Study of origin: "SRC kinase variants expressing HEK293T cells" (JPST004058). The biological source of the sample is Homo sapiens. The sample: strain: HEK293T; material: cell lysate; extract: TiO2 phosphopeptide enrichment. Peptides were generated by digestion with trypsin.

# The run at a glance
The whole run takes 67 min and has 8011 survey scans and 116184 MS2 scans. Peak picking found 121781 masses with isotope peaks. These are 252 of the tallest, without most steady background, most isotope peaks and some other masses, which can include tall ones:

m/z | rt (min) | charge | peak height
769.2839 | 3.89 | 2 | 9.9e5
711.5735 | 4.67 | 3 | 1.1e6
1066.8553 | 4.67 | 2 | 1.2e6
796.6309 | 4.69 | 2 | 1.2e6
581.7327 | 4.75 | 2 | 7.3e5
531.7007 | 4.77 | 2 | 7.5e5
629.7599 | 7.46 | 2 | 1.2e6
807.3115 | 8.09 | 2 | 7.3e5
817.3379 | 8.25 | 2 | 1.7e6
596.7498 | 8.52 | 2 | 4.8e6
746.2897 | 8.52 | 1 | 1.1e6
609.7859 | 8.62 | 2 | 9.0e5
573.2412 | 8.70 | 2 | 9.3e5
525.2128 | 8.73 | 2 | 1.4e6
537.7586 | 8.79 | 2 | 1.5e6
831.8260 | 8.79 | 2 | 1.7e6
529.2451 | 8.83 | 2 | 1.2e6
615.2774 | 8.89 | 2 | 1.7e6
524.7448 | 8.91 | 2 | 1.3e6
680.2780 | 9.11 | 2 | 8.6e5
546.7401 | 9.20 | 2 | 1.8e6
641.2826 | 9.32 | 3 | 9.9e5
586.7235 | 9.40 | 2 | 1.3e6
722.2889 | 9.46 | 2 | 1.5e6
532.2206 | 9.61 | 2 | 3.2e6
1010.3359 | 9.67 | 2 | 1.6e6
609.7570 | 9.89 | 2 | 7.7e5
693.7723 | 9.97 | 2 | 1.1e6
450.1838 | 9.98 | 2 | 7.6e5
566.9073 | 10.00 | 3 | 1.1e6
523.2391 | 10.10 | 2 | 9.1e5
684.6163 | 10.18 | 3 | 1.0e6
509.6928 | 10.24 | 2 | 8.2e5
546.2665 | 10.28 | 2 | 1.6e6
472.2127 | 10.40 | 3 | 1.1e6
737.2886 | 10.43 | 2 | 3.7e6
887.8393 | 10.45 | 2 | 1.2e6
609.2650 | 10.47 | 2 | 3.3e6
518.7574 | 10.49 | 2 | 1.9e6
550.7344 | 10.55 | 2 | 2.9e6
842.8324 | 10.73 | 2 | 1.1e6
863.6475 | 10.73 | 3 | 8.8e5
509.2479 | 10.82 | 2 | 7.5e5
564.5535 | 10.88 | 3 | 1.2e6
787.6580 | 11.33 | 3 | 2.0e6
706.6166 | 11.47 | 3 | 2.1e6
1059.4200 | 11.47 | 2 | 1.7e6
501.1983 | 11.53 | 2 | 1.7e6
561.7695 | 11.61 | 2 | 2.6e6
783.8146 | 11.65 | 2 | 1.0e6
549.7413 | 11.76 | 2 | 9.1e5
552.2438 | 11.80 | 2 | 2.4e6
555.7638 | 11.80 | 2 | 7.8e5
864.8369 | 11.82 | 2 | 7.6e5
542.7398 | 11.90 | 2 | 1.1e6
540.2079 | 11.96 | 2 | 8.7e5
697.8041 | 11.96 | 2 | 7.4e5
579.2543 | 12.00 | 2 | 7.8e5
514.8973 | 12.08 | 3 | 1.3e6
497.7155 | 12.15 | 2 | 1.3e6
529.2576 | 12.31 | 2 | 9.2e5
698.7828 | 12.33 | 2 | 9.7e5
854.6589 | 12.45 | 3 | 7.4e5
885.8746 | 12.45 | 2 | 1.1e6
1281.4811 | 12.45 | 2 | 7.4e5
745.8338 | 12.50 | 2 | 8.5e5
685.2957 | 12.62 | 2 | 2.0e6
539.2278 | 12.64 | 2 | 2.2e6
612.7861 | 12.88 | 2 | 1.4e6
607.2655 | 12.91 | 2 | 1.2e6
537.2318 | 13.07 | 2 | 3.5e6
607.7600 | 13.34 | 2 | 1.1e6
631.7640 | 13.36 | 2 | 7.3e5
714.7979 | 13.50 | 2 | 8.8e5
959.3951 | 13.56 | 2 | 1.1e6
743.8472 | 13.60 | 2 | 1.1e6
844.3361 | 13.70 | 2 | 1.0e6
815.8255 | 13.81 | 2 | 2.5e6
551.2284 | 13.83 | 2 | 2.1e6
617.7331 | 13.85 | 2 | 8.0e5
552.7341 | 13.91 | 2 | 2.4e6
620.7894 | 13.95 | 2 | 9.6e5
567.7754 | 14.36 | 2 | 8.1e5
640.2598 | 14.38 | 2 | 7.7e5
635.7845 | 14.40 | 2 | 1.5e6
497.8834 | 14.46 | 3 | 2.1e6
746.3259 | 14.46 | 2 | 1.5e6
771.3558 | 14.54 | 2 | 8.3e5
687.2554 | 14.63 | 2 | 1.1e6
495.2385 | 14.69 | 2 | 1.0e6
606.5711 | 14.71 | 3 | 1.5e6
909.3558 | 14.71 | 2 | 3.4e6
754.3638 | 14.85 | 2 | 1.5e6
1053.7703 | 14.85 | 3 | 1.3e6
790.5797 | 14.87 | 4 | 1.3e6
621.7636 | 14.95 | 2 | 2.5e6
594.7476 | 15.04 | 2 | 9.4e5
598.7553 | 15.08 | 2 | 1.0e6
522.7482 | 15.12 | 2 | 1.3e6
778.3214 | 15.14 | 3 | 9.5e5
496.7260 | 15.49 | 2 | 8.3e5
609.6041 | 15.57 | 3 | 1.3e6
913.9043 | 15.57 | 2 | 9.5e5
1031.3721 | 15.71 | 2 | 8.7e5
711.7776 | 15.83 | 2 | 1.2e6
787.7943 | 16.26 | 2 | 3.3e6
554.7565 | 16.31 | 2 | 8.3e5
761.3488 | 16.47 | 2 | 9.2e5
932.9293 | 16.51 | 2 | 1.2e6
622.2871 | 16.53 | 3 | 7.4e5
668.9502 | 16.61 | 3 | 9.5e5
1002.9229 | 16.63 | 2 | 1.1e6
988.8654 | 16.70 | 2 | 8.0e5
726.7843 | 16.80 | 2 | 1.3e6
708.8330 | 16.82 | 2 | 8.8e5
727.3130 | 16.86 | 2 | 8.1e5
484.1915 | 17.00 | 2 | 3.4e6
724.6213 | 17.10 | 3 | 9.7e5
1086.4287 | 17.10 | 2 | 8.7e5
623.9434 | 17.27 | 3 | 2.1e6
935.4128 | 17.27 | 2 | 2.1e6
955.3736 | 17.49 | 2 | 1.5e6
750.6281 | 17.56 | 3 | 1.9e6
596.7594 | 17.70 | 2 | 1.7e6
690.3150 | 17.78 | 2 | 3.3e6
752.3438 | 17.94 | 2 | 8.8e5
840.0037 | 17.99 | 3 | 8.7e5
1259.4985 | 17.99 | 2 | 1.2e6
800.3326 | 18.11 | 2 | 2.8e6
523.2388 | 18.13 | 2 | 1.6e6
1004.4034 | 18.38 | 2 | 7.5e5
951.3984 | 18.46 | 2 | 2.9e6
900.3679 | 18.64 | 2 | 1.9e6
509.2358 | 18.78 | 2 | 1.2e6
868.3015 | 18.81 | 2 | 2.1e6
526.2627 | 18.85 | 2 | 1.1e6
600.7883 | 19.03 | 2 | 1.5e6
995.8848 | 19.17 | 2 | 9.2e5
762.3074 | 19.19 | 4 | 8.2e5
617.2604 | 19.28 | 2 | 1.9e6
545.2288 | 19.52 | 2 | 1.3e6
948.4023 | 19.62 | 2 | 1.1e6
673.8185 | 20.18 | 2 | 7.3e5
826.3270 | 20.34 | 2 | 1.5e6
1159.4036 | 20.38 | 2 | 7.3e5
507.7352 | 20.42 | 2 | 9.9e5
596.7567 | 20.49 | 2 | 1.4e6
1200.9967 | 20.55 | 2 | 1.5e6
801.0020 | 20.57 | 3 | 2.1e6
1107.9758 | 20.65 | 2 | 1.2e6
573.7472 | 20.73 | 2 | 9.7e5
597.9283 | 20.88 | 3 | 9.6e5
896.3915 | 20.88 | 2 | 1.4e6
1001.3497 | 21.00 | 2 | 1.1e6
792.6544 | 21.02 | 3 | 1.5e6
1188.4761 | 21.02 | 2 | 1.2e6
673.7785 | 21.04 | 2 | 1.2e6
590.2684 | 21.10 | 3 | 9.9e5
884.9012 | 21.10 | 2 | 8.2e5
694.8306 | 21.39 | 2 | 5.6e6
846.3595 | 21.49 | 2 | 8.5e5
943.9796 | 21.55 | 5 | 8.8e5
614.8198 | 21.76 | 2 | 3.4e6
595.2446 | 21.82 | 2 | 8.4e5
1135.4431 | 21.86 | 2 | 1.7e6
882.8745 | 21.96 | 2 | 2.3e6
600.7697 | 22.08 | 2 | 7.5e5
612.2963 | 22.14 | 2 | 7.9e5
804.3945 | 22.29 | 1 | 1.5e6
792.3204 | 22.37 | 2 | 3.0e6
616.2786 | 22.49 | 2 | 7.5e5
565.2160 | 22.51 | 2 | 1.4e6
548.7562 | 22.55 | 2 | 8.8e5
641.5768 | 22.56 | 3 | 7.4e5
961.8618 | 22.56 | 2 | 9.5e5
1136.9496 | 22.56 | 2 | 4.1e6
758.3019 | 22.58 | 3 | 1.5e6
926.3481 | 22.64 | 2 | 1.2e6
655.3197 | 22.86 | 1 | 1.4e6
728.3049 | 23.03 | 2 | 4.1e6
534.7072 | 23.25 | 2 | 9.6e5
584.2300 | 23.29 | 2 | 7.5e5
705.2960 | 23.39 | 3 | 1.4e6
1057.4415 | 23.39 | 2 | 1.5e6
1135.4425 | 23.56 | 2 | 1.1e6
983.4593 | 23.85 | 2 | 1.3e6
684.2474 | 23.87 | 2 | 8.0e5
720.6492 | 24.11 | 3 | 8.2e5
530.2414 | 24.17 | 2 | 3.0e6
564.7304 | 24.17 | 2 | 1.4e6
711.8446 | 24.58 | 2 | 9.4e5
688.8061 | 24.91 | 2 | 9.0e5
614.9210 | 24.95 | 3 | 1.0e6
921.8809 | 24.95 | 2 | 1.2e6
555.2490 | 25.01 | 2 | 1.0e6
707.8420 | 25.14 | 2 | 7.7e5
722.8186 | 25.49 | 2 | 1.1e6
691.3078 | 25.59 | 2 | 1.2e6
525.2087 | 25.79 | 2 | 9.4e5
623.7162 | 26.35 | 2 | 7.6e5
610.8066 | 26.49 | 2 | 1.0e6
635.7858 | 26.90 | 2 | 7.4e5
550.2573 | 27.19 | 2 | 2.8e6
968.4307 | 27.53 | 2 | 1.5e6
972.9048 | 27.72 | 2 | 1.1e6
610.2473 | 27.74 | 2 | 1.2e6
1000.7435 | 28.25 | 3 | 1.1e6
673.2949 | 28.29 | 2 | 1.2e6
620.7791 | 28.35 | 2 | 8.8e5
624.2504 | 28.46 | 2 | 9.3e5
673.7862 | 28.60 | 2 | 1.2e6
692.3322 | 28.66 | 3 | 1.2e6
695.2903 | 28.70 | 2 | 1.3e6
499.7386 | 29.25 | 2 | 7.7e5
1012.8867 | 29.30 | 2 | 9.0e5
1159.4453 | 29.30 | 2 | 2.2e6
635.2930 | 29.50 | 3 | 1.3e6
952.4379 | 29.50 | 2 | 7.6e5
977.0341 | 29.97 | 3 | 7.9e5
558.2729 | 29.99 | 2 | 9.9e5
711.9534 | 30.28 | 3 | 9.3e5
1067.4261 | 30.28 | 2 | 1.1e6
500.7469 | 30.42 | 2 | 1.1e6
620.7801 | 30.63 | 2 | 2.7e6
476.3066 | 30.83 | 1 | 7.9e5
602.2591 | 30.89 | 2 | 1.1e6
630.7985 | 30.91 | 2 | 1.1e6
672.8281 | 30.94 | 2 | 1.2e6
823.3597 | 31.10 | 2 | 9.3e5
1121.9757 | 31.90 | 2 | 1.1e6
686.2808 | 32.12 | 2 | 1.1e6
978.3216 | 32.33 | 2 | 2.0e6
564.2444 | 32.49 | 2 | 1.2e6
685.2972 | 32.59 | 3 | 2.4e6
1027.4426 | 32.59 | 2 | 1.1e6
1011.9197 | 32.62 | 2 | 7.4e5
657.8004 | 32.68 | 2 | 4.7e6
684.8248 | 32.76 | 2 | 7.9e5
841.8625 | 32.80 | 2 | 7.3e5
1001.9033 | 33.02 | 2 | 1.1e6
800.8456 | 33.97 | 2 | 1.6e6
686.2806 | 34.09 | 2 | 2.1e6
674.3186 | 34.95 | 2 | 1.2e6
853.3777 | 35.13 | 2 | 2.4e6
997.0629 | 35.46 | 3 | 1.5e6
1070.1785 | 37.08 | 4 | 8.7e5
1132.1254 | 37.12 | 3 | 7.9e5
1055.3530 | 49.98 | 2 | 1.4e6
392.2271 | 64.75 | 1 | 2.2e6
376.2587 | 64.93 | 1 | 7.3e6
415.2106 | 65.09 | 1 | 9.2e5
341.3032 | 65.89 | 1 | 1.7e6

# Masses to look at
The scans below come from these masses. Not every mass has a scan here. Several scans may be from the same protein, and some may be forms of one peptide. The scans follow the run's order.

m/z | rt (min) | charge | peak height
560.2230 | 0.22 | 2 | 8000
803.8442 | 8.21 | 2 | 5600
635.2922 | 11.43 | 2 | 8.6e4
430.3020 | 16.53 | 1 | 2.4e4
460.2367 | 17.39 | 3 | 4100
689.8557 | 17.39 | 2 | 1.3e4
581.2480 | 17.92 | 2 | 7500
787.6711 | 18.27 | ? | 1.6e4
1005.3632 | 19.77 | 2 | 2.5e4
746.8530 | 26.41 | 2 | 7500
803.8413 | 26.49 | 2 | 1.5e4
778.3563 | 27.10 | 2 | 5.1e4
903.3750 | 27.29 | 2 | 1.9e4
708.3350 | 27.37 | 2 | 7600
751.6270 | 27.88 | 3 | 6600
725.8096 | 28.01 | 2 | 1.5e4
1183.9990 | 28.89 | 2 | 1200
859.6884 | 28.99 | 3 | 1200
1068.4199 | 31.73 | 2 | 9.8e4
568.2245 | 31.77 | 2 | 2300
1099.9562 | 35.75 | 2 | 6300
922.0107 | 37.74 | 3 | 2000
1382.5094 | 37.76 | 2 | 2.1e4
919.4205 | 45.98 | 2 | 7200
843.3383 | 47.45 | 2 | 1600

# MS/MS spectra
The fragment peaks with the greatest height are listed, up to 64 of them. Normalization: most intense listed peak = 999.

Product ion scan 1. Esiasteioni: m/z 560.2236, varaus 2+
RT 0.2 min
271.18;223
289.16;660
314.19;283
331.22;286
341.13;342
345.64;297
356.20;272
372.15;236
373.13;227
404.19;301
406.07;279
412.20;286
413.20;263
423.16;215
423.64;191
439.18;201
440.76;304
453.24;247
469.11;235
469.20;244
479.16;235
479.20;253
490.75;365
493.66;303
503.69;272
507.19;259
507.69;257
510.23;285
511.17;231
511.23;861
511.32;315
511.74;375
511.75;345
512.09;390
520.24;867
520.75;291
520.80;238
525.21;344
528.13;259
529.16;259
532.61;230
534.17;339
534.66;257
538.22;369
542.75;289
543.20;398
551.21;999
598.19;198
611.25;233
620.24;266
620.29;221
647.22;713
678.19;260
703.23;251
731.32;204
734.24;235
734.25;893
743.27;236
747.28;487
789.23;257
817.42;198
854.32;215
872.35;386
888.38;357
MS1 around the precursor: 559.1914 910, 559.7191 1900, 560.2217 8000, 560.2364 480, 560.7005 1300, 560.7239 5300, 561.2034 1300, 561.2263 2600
Best hit: AC(+57.02)AY(+79.97)QDRR (confidence 0.90)
Annotation:
331.22  y2
888.38  y6
789.23  b6
314.19  y2-NH3
528.13  b4-H2O
511.23  precursor-H3PO4 2+
551.21  precursor-H2O 2+

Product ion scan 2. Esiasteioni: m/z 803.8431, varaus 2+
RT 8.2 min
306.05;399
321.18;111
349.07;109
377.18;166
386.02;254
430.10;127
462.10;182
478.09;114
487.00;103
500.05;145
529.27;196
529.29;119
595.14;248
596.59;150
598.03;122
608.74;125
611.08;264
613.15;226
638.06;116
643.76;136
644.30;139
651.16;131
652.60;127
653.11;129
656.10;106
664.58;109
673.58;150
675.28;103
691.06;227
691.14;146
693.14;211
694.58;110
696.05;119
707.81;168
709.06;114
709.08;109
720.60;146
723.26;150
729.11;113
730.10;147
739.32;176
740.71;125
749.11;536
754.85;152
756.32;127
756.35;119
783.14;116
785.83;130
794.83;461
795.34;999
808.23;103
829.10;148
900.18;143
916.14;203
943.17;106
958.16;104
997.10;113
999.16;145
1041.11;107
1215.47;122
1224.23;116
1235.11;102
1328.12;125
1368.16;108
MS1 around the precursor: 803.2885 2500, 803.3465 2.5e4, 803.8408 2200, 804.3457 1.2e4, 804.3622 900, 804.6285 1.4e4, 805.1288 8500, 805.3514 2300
Best hit: EKRDDGY(+79.97)EAAASSK (confidence 0.90)
Annotation:
321.18  y3
675.28  y12 2+
739.32  y13 2+
529.27  b4
644.30  b5
1215.47  b10
643.76  b11 2+
754.85  precursor-H3PO4 2+
794.83  precursor-H2O 2+
795.34  precursor-NH3 2+
430.10  internal-GY(+79.97)E

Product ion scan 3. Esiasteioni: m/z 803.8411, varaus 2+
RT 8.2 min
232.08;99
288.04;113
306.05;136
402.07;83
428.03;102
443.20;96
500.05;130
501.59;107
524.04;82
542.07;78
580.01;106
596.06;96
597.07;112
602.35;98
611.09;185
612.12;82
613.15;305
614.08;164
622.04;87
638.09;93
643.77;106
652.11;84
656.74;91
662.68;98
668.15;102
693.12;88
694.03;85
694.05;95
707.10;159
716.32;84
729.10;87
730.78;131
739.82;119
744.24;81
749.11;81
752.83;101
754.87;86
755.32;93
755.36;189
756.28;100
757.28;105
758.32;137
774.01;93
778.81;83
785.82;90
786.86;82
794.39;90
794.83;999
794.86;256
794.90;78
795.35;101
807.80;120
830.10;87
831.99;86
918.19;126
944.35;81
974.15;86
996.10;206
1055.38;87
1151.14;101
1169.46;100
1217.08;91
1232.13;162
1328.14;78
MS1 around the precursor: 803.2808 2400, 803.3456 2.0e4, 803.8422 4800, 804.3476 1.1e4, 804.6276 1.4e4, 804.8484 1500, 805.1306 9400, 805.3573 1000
Best hit: EKRDDGY(+79.97)EAAASSK (confidence 0.60)
Annotation:
944.35  b7
643.77  b11 2+
730.78  b13 2+
1055.38  b8-H2O
794.83  precursor-H2O 2+

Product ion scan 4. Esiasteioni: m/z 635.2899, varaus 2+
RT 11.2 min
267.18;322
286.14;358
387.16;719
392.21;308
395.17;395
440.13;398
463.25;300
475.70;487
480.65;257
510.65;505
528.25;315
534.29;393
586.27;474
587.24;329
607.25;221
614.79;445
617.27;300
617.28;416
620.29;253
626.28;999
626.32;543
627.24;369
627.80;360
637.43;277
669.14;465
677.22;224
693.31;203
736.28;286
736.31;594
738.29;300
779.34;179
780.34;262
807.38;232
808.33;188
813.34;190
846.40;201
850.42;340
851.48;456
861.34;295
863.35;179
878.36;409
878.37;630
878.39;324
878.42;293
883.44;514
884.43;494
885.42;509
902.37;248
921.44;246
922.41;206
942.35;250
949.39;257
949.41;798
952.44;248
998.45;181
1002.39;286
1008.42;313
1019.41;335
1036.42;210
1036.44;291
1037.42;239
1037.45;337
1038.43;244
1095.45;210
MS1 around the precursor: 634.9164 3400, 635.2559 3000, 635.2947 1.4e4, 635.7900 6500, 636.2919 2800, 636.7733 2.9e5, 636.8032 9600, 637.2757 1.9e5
Best hit: RDDGYEAAASSK (confidence 0.99)
Annotation:
392.21  y4
463.25  y5
534.29  y6
998.45  y10
387.16  b3
607.25  b5
736.28  b6
878.37  b8
949.41  b9
1036.44  b10
1095.45  y11-H2O
861.34  b8-NH3
1019.41  b10-NH3
626.28  precursor-H2O 2+
1037.45  b10 13C

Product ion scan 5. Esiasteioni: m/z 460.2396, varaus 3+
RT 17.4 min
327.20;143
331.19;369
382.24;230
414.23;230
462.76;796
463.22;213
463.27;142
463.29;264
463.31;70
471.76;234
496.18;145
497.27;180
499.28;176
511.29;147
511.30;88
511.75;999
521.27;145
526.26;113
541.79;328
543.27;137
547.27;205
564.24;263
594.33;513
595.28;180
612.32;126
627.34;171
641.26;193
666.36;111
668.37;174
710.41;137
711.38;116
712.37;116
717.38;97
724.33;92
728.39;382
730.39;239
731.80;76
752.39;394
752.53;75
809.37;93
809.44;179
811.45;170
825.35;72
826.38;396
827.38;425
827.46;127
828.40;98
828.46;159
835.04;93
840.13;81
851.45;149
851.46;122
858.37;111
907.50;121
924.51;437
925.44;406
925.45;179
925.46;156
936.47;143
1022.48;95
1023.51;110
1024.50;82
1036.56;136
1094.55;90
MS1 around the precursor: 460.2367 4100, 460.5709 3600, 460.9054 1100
Best hit: VVSAPVGKET(+79.97)PSK (confidence 0.90) / VVSAPVGKETPS(+79.97)K (confidence 0.10)
Same sequence; the site is what is uncertain.
Annotation for the first candidate:
331.19  y3
641.26  y5
826.38  y7
925.44  y8
463.22  y8 2+
1022.48  y9
511.75  y9 2+
547.27  y10 2+
414.23  y4-H3PO4
543.27  y5-H3PO4
728.39  y7-H3PO4
827.46  y8-H3PO4
924.51  y9-H3PO4
462.76  y9-H3PO4 2+
541.79  y11-H3PO4 2+
496.18  internal-GKET(+79.97)
511.29  internal-PVGKE

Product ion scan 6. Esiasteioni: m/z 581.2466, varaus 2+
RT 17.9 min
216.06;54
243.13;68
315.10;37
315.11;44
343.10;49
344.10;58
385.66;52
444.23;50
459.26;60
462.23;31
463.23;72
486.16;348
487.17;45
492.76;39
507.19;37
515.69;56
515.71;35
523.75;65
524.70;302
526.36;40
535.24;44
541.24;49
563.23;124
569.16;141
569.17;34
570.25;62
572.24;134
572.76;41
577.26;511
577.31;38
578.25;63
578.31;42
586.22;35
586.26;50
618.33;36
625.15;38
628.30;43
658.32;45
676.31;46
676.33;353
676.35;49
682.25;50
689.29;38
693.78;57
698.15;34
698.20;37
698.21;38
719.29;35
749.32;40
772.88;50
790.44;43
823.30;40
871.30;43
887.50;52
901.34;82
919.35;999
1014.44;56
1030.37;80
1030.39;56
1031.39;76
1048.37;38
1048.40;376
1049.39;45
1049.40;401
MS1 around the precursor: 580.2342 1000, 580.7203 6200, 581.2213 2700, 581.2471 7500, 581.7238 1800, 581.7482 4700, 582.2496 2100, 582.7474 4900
Best hit: IEY(+79.97)VDETGR (confidence 0.99)
Annotation:
462.23  y4
577.26  y5
676.33  y6
919.35  y7
1048.40  y8
524.70  y8 2+
243.13  b2
486.16  b3
444.23  y4-H2O
658.32  y6-H2O
901.34  y7-H2O
1030.39  y8-H2O
515.69  y8-H2O 2+
682.25  b5-H2O
572.24  precursor-H2O 2+
1049.40  y8 13C

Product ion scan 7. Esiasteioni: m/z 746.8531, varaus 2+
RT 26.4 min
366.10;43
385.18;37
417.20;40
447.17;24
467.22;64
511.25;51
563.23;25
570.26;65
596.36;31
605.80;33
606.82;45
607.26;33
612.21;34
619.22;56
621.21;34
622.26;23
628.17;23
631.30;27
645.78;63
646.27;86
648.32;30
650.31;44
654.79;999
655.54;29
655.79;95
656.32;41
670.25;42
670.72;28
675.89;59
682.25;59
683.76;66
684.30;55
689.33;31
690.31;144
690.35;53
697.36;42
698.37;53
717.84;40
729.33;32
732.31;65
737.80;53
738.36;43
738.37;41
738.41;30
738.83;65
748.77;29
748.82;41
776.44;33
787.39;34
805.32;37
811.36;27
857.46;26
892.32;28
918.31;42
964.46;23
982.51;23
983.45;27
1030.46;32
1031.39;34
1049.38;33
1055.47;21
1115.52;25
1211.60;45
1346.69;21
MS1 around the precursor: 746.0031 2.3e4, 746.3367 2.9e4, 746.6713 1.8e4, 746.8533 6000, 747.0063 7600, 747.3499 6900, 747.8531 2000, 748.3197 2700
Best hit: LAPNDHLLYS(+79.97)NR (confidence 0.50) / LAPNDHLLY(+79.97)SNR (confidence 0.45)
Same sequence; the site is what is uncertain.
Annotation for the first candidate:
619.22  y4
732.31  y5
654.79  y10 2+
690.31  y11 2+
511.25  b5
605.80  y10-H3PO4 2+
645.78  y10-H2O 2+
646.27  y10-NH3 2+
857.46  b8-NH3
690.35  internal-PNDHLL

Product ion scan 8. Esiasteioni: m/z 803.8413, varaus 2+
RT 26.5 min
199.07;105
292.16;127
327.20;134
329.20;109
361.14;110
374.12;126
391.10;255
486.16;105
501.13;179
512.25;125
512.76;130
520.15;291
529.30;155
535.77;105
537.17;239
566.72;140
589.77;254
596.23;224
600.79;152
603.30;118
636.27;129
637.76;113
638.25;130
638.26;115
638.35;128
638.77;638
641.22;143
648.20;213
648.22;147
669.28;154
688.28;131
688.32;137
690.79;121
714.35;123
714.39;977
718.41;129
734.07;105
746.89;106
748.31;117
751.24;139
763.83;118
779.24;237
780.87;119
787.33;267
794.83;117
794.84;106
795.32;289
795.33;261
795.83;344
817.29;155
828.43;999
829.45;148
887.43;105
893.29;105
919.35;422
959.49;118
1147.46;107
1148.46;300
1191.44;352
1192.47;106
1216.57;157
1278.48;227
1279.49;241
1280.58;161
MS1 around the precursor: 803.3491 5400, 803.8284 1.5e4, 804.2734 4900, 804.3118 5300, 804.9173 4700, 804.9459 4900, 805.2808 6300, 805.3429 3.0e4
Best hit: FY(+79.97)EQMNGPVAGASR (confidence 0.90)
Annotation:
714.39  y8
828.43  y9
959.49  y10
1216.57  y12
391.10  b2
520.15  b3
648.20  b4
779.24  b5
893.29  b6
794.83  precursor-H2O 2+
795.32  precursor-NH3 2+
795.83  precursor-NH3 2+ 13C

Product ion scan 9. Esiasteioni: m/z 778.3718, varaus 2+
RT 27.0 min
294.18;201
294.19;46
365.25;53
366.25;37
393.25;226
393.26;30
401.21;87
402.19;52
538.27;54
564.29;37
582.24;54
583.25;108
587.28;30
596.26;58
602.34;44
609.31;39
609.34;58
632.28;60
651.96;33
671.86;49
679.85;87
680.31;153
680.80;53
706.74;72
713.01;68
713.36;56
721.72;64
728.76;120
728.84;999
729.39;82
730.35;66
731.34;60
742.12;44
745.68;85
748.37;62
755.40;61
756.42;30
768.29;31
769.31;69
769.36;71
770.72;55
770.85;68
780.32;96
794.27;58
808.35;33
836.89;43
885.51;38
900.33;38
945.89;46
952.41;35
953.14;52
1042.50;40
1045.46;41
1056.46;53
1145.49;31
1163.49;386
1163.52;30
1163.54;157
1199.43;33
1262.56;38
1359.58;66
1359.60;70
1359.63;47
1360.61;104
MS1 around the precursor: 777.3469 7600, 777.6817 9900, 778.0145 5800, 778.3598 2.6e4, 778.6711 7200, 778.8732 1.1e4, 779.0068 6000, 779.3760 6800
Best hit: VPPVPDY(+79.97)VAHPER (confidence 0.99)
Annotation:
401.21  y3
538.27  y4
609.31  y5
1163.49  y9
582.24  y9 2+
1262.56  y10
1359.60  y11
680.31  y11 2+
728.84  y12 2+
294.18  b3
393.25  b4
1145.49  y9-H2O
365.25  a4
729.39  precursor-H3PO4 2+
769.36  precursor-H2O 2+
1360.61  y11 13C

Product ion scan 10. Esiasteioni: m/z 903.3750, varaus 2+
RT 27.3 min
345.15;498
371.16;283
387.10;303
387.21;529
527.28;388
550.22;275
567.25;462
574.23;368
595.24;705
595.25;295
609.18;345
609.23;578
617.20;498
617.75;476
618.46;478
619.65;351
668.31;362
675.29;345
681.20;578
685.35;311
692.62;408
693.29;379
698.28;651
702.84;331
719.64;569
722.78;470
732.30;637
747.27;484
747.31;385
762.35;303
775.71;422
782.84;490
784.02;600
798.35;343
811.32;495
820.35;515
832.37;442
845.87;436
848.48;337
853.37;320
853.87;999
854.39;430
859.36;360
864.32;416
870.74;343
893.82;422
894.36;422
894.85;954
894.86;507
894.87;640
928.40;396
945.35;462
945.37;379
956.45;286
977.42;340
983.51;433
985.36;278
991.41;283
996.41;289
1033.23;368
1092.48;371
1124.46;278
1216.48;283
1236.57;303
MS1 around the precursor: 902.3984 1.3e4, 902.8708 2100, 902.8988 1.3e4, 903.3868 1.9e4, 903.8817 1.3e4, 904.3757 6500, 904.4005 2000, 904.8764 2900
Best hit: VDENHSEFTLY(+79.97)ESR (confidence 0.80) / VDENHSEFTLYES(+79.97)R (confidence 0.05)
Same sequence; the site is what is uncertain.
Annotation for the first candidate:
747.31  y5
1124.46  y8
595.25  b5
811.32  b7
617.20  y4-NH3
977.42  y7-H2O
567.25  a5
854.39  precursor-H3PO4 2+
894.36  precursor-H2O 2+
894.86  precursor-NH3 2+

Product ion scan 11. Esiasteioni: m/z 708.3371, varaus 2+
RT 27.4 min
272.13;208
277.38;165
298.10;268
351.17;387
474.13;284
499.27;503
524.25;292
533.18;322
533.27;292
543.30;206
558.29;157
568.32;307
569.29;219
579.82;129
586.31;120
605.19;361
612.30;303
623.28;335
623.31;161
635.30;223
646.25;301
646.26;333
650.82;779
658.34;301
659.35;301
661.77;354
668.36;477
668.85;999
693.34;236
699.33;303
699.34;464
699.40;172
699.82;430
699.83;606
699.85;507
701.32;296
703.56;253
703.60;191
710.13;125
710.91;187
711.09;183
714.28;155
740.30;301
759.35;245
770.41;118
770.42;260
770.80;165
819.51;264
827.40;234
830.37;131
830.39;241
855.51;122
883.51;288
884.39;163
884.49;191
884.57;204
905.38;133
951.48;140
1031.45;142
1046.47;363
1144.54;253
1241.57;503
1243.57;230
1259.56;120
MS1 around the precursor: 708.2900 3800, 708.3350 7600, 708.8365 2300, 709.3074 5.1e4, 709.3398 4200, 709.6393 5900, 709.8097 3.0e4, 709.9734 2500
Best hit: DRLNSAIIY(+79.97)DR (confidence 0.99)
Annotation:
533.18  y3
646.26  y4
759.35  y5
830.39  y6
1031.45  y8
1144.54  y9
650.82  y10 2+
272.13  b2
499.27  b4
770.41  b7
883.51  b8
1241.57  b10
855.51  a8
659.35  precursor-H3PO4 2+
699.33  precursor-H2O 2+
699.83  precursor-NH3 2+

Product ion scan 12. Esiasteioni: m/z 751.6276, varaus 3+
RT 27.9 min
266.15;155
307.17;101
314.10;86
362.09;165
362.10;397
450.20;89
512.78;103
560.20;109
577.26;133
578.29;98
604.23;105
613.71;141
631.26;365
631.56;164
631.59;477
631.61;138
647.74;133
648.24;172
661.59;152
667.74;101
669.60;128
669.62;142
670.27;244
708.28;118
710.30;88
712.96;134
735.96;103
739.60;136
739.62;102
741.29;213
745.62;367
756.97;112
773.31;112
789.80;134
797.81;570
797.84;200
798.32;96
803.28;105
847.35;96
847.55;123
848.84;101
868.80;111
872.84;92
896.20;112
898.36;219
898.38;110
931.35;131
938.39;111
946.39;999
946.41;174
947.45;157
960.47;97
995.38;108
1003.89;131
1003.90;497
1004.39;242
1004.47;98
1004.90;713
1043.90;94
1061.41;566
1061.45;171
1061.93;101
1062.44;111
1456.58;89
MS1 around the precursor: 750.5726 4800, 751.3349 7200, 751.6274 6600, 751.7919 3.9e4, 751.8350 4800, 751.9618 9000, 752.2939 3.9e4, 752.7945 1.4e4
Best hit: MDDPTVNWSNERY(+79.97)EEC(+57.02)K (confidence 0.98)
Annotation:
604.23  y8 2+
647.74  y9 2+
797.81  y11 2+
847.35  y12 2+
946.39  y14 2+
631.26  y14 3+
1003.90  y15 2+
669.60  y15 3+
1061.41  y16 2+
362.10  b3
560.20  b5
773.31  b7
995.38  y15-NH3 2+
745.62  precursor-H2O 3+
631.59  y14 3+ 13C
648.24  y9 2+ 13C

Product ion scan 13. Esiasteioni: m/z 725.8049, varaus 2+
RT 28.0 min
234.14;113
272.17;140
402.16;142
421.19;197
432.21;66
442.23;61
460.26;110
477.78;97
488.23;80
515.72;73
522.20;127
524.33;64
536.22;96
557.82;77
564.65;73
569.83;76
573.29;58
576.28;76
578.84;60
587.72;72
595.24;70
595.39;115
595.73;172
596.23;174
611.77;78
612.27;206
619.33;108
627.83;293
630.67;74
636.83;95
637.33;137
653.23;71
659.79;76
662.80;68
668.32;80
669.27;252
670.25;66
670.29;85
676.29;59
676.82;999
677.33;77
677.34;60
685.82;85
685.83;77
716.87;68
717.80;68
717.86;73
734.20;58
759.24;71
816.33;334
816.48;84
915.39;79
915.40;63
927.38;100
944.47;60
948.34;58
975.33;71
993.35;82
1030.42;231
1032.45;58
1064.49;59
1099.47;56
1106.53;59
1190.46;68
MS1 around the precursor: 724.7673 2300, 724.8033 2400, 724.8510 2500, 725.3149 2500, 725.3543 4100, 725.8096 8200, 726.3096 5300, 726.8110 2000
Best hit: LFC(+57.02)DVY(+79.97)NPQSK (confidence 0.99)
Annotation:
573.29  y5
816.33  y6
915.40  y7
1030.42  y8
515.72  y8 2+
1190.46  y9
595.73  y9 2+
669.27  y10 2+
421.19  b3
536.22  b4
442.23  y4-NH3
975.33  b7-NH3
676.82  precursor-H3PO4 2+
522.20  internal-FC(+57.02)DV
596.23  y9 2+ 13C

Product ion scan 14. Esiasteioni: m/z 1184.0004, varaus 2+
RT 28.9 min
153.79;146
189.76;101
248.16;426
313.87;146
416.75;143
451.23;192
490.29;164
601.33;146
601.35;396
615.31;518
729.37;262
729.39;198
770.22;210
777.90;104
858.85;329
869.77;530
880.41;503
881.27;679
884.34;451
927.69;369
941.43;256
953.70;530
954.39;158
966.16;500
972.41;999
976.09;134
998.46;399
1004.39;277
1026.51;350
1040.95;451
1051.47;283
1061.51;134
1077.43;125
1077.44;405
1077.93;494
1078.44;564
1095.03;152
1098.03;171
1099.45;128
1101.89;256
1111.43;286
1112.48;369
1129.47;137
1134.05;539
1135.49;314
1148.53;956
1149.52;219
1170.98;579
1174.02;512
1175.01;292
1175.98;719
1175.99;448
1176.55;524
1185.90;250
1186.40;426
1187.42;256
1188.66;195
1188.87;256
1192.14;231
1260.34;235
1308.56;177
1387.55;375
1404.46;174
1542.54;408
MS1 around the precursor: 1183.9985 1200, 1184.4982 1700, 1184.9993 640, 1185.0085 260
Best hit: TIQGSIEY(+79.97)SC(+57.02)PASNEC(+57.02)EITK (confidence 0.90)
Annotation:
248.16  y2
490.29  y4
1051.47  y9
1148.53  y10
1308.56  y11
884.34  y14 2+
729.37  b7
972.41  b8
1387.55  b12
1004.39  y17-NH3 2+
954.39  b8-H2O
1175.01  precursor-H2O 2+

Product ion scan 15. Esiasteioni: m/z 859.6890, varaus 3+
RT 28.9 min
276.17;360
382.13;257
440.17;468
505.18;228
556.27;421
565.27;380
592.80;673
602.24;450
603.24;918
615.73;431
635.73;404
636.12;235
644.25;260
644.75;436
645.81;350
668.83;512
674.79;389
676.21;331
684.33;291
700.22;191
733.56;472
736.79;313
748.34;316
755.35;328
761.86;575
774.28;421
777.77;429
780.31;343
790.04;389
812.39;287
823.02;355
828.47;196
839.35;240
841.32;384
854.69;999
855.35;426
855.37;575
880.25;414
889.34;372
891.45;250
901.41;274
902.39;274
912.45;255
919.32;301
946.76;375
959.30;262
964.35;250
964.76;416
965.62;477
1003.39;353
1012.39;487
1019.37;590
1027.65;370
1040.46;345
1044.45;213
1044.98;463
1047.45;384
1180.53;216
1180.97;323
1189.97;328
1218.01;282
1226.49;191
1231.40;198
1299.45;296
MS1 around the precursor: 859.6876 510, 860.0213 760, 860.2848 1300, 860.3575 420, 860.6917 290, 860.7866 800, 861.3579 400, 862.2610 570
Best hit: KAPGSDPFMSSGQGPNGGMGDPY(+79.97)SR (confidence 0.90)
Annotation:
505.18  y3
602.24  y4
774.28  y6
1019.37  y9
615.73  y11 2+
644.25  y12 2+
736.79  y14 2+
780.31  y15 2+
889.34  y17 2+
556.27  b6
902.39  b19 2+
635.73  y12-NH3 2+
1180.97  y23-NH3 2+

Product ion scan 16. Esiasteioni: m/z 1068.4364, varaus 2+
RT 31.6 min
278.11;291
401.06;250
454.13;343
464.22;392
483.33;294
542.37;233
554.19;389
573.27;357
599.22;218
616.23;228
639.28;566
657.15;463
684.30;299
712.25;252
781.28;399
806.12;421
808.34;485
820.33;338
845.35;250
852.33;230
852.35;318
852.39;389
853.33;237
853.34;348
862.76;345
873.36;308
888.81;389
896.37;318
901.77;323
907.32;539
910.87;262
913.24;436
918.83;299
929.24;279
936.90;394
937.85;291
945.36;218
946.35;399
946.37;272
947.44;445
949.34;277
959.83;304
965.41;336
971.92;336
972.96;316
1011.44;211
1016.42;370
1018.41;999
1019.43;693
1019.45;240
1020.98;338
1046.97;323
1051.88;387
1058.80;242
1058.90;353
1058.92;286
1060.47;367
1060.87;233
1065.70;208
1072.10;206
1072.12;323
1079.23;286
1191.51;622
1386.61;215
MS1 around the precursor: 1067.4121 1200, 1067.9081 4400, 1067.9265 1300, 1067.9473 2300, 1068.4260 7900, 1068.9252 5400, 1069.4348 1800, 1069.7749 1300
Best hit: SEPMGNAEEPEIPYSY(+79.97)SR (confidence 0.35) / SEPMGNAEEPEIPY(+79.97)SYSR (confidence 0.20)
Same sequence; the site is what is uncertain.
Annotation for the first candidate:
852.33  y6
965.41  y7
1191.51  y9
616.23  b6
945.36  b9
599.22  b6-NH3
1019.45  precursor-H3PO4 2+
853.33  y6 13C

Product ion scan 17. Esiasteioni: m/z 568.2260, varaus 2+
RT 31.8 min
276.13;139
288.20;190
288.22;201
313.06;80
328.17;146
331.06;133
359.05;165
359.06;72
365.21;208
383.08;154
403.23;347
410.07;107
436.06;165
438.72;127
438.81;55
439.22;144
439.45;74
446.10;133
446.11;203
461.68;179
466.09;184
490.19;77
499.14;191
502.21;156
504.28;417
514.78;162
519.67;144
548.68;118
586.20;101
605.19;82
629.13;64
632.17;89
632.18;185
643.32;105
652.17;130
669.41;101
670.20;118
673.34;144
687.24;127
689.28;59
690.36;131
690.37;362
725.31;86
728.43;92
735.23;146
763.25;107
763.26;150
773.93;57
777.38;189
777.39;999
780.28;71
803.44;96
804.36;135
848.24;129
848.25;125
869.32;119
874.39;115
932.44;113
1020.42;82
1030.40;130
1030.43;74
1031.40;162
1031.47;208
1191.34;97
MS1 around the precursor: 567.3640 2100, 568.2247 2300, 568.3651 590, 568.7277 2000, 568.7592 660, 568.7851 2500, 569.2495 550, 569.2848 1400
Best hit: DY(+79.97)SWTDIR (confidence 0.99)
Annotation:
288.20  y2
403.23  y3
504.28  y4
690.36  y5
777.39  y6
1020.42  y7
359.06  b2
446.10  b3
632.18  b4
848.25  b6
673.34  y5-NH3
331.06  a2
490.19  internal-SWTD

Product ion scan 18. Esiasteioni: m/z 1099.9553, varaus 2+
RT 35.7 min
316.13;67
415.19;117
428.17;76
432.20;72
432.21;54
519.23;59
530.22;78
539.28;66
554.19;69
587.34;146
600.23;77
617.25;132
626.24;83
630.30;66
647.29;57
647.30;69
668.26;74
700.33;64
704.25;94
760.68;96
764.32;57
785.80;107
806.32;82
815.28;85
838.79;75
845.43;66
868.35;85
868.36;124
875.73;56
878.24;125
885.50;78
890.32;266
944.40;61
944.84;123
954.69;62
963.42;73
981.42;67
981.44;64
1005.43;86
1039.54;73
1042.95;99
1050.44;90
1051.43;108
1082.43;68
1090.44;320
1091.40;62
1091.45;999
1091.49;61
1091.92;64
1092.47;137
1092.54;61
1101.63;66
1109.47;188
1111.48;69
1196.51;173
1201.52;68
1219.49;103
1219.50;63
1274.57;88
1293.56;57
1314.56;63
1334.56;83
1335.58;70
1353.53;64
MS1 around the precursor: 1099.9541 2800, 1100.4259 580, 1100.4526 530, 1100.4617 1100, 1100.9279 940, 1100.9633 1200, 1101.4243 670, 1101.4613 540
Best hit: NSNVDSSYLESLY(+79.97)QSC(+57.02)PR (confidence 0.99)
Annotation:
432.20  y3
519.23  y4
647.29  y5
890.32  y6
1090.44  y8
1219.49  y9
1042.95  y17 2+
316.13  b3
415.19  b4
530.22  b5
617.25  b6
1109.47  b10
1196.51  b11
1314.56  y10-H2O
600.23  b6-NH3
963.42  b9-NH3
1091.45  precursor-NH3 2+

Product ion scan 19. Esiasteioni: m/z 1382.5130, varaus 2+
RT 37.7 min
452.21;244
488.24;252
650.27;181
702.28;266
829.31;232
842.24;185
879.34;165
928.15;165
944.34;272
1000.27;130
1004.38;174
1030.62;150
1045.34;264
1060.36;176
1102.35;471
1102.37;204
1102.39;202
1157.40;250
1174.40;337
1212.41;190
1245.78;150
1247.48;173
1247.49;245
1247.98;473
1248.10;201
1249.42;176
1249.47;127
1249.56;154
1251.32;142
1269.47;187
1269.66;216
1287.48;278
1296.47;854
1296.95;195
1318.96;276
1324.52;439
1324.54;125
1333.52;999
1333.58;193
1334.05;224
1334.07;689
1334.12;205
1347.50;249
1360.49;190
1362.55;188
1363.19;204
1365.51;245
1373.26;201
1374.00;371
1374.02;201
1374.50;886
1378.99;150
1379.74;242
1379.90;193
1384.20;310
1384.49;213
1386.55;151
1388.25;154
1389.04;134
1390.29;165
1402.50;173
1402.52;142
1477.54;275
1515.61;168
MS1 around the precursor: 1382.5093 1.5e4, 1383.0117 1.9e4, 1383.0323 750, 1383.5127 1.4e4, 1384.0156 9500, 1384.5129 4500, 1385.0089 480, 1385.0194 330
Best hit: ATPAEDDEDDDIDLFGS(+79.97)DNEEEDK (confidence 0.90)
Annotation:
1045.34  y8
1102.35  y9
1249.42  y10
1477.54  y12
1212.41  y20 2+
1296.47  y22 2+
829.31  b8
944.34  b9
1174.40  b11
1287.48  b12
1402.52  b13
1515.61  b14
1004.38  y9-H3PO4
1247.48  y22-H3PO4 2+
452.21  b5-H2O
1269.47  b12-H2O
1384.49  b13-H2O
1333.52  precursor-H3PO4 2+
1374.00  precursor-NH3 2+
1247.98  y22-H3PO4 2+ 13C
1374.50  precursor-NH3 2+ 13C

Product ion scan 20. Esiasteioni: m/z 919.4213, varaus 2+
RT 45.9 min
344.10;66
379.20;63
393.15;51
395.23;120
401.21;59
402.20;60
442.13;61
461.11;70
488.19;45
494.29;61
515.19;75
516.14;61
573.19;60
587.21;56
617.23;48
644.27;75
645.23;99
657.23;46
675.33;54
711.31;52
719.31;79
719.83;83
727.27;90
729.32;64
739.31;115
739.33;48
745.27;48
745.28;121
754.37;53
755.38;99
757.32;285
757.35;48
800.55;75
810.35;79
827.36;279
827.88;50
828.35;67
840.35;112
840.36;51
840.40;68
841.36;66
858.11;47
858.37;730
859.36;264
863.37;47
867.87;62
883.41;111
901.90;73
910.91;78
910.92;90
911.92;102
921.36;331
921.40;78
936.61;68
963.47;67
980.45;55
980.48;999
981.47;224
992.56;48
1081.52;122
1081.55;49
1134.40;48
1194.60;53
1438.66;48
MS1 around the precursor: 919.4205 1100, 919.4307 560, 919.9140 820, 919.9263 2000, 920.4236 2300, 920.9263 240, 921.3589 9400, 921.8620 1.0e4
Best hit: LASEY(+79.97)LTPEEMVTFK (confidence 0.98)
Annotation:
395.23  y3
494.29  y4
754.37  y6
883.41  y7
980.48  y8
1081.52  y9
1194.60  y10
719.31  y11 2+
827.36  y13 2+
757.32  b6
858.37  b7
963.47  y8-NH3
739.31  b6-H2O
840.35  b7-H2O
729.32  a6
910.91  precursor-NH3 2+
573.19  internal-SEY(+79.97)L
587.21  internal-EY(+79.97)LT

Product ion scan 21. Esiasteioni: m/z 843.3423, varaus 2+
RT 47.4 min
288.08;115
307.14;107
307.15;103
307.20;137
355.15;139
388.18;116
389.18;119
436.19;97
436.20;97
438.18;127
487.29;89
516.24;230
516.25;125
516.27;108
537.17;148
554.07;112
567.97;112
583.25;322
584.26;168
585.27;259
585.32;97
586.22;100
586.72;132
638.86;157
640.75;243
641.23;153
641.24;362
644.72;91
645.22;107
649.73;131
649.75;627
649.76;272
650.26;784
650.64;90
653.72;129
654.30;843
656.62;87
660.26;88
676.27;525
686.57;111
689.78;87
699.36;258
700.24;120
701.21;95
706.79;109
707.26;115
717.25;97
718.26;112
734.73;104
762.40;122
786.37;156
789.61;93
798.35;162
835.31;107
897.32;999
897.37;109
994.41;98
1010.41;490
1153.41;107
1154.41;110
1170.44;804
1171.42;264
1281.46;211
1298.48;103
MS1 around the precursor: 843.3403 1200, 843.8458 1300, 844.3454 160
Best hit: (-17.03)-QYIQC(+57.02)LY(+79.97)AFEC(+57.02)K (confidence 0.99)
Annotation:
436.19  y3
583.25  y4
654.30  y5
897.32  y6
1010.41  y7
1170.44  y8
1298.48  y9
649.75  y9 2+
516.24  b4
676.27  b5
1153.41  y8-NH3
1281.46  y9-NH3
640.75  y9-H2O 2+
641.24  y9-NH3 2+
650.26  y9 2+ 13C
1154.41  y8-NH3 13C

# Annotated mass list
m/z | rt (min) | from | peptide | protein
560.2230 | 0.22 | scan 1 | AC(+57.02)AY(+79.97)QDRR | HMCES
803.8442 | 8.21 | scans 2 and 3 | EKRDDGY(+79.97)EAAASSK | SART1
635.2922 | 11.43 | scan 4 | RDDGYEAAASSK | SART1
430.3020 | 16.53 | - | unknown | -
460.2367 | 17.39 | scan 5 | VVSAPVGKET(+79.97)PSK (site uncertain) | ORC2
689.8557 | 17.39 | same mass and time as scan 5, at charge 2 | VVSAPVGKET(+79.97)PSK (site uncertain) | ORC2
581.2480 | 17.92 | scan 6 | IEY(+79.97)VDETGR | SART1
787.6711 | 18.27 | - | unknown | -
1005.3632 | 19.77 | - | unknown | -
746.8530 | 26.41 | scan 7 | LAPNDHLLYS(+79.97)NR (site uncertain) | LONRF3
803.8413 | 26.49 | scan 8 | FY(+79.97)EQMNGPVAGASR | EEF1D
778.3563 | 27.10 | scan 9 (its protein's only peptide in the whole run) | VPPVPDY(+79.97)VAHPER | TSSC4 (rests on one peptide)
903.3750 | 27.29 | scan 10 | VDENHSEFTLY(+79.97)ESR (site uncertain) | ARID1A
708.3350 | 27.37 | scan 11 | DRLNSAIIY(+79.97)DR | RRM1
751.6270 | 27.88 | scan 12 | MDDPTVNWSNERY(+79.97)EEC(+57.02)K | GSPT1
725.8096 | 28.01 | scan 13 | LFC(+57.02)DVY(+79.97)NPQSK | CXXC1
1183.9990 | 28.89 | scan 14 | TIQGSIEY(+79.97)SC(+57.02)PASNEC(+57.02)EITK | ESRRA
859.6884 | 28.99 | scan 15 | KAPGSDPFMSSGQGPNGGMGDPY(+79.97)SR | ARID1A
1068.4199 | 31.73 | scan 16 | SEPMGNAEEPEIPYSY(+79.97)SR (only a guess) | IKZF3, if the peptide is right
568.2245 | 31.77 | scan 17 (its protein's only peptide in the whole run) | DY(+79.97)SWTDIR | KLHL7 (rests on one peptide)
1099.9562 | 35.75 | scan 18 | NSNVDSSYLESLY(+79.97)QSC(+57.02)PR | ZC3HAV1
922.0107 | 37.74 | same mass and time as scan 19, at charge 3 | ATPAEDDEDDDIDLFGS(+79.97)DNEEEDK | EEF1D
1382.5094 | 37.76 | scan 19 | ATPAEDDEDDDIDLFGS(+79.97)DNEEEDK | EEF1D
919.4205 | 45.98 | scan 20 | LASEY(+79.97)LTPEEMVTFK | SART1
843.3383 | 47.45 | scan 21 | (-17.03)-QYIQC(+57.02)LY(+79.97)AFEC(+57.02)K | ARID1A

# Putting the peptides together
- Scans 2, 4, 6 and 20: 4 peptides of U4/U6.U5 tri-snRNP-associated protein 1 (SART1, O43290). These scans cover residues 96-109, 386-400 and 710-718 of its 800 residues. Scan 3 may belong here too.
- Scans 8 and 19: 2 peptides of Elongation factor 1-delta (EEF1D, P29692). These scans cover residues 25-38 and 146-169 of its 281 residues.
- Scans 10, 15 and 21: 3 peptides of AT-rich interactive domain-containing protein 1A (ARID1A, O14497). These scans cover residues 1095-1106, 1238-1262 and 2244-2257 of its 2285 residues.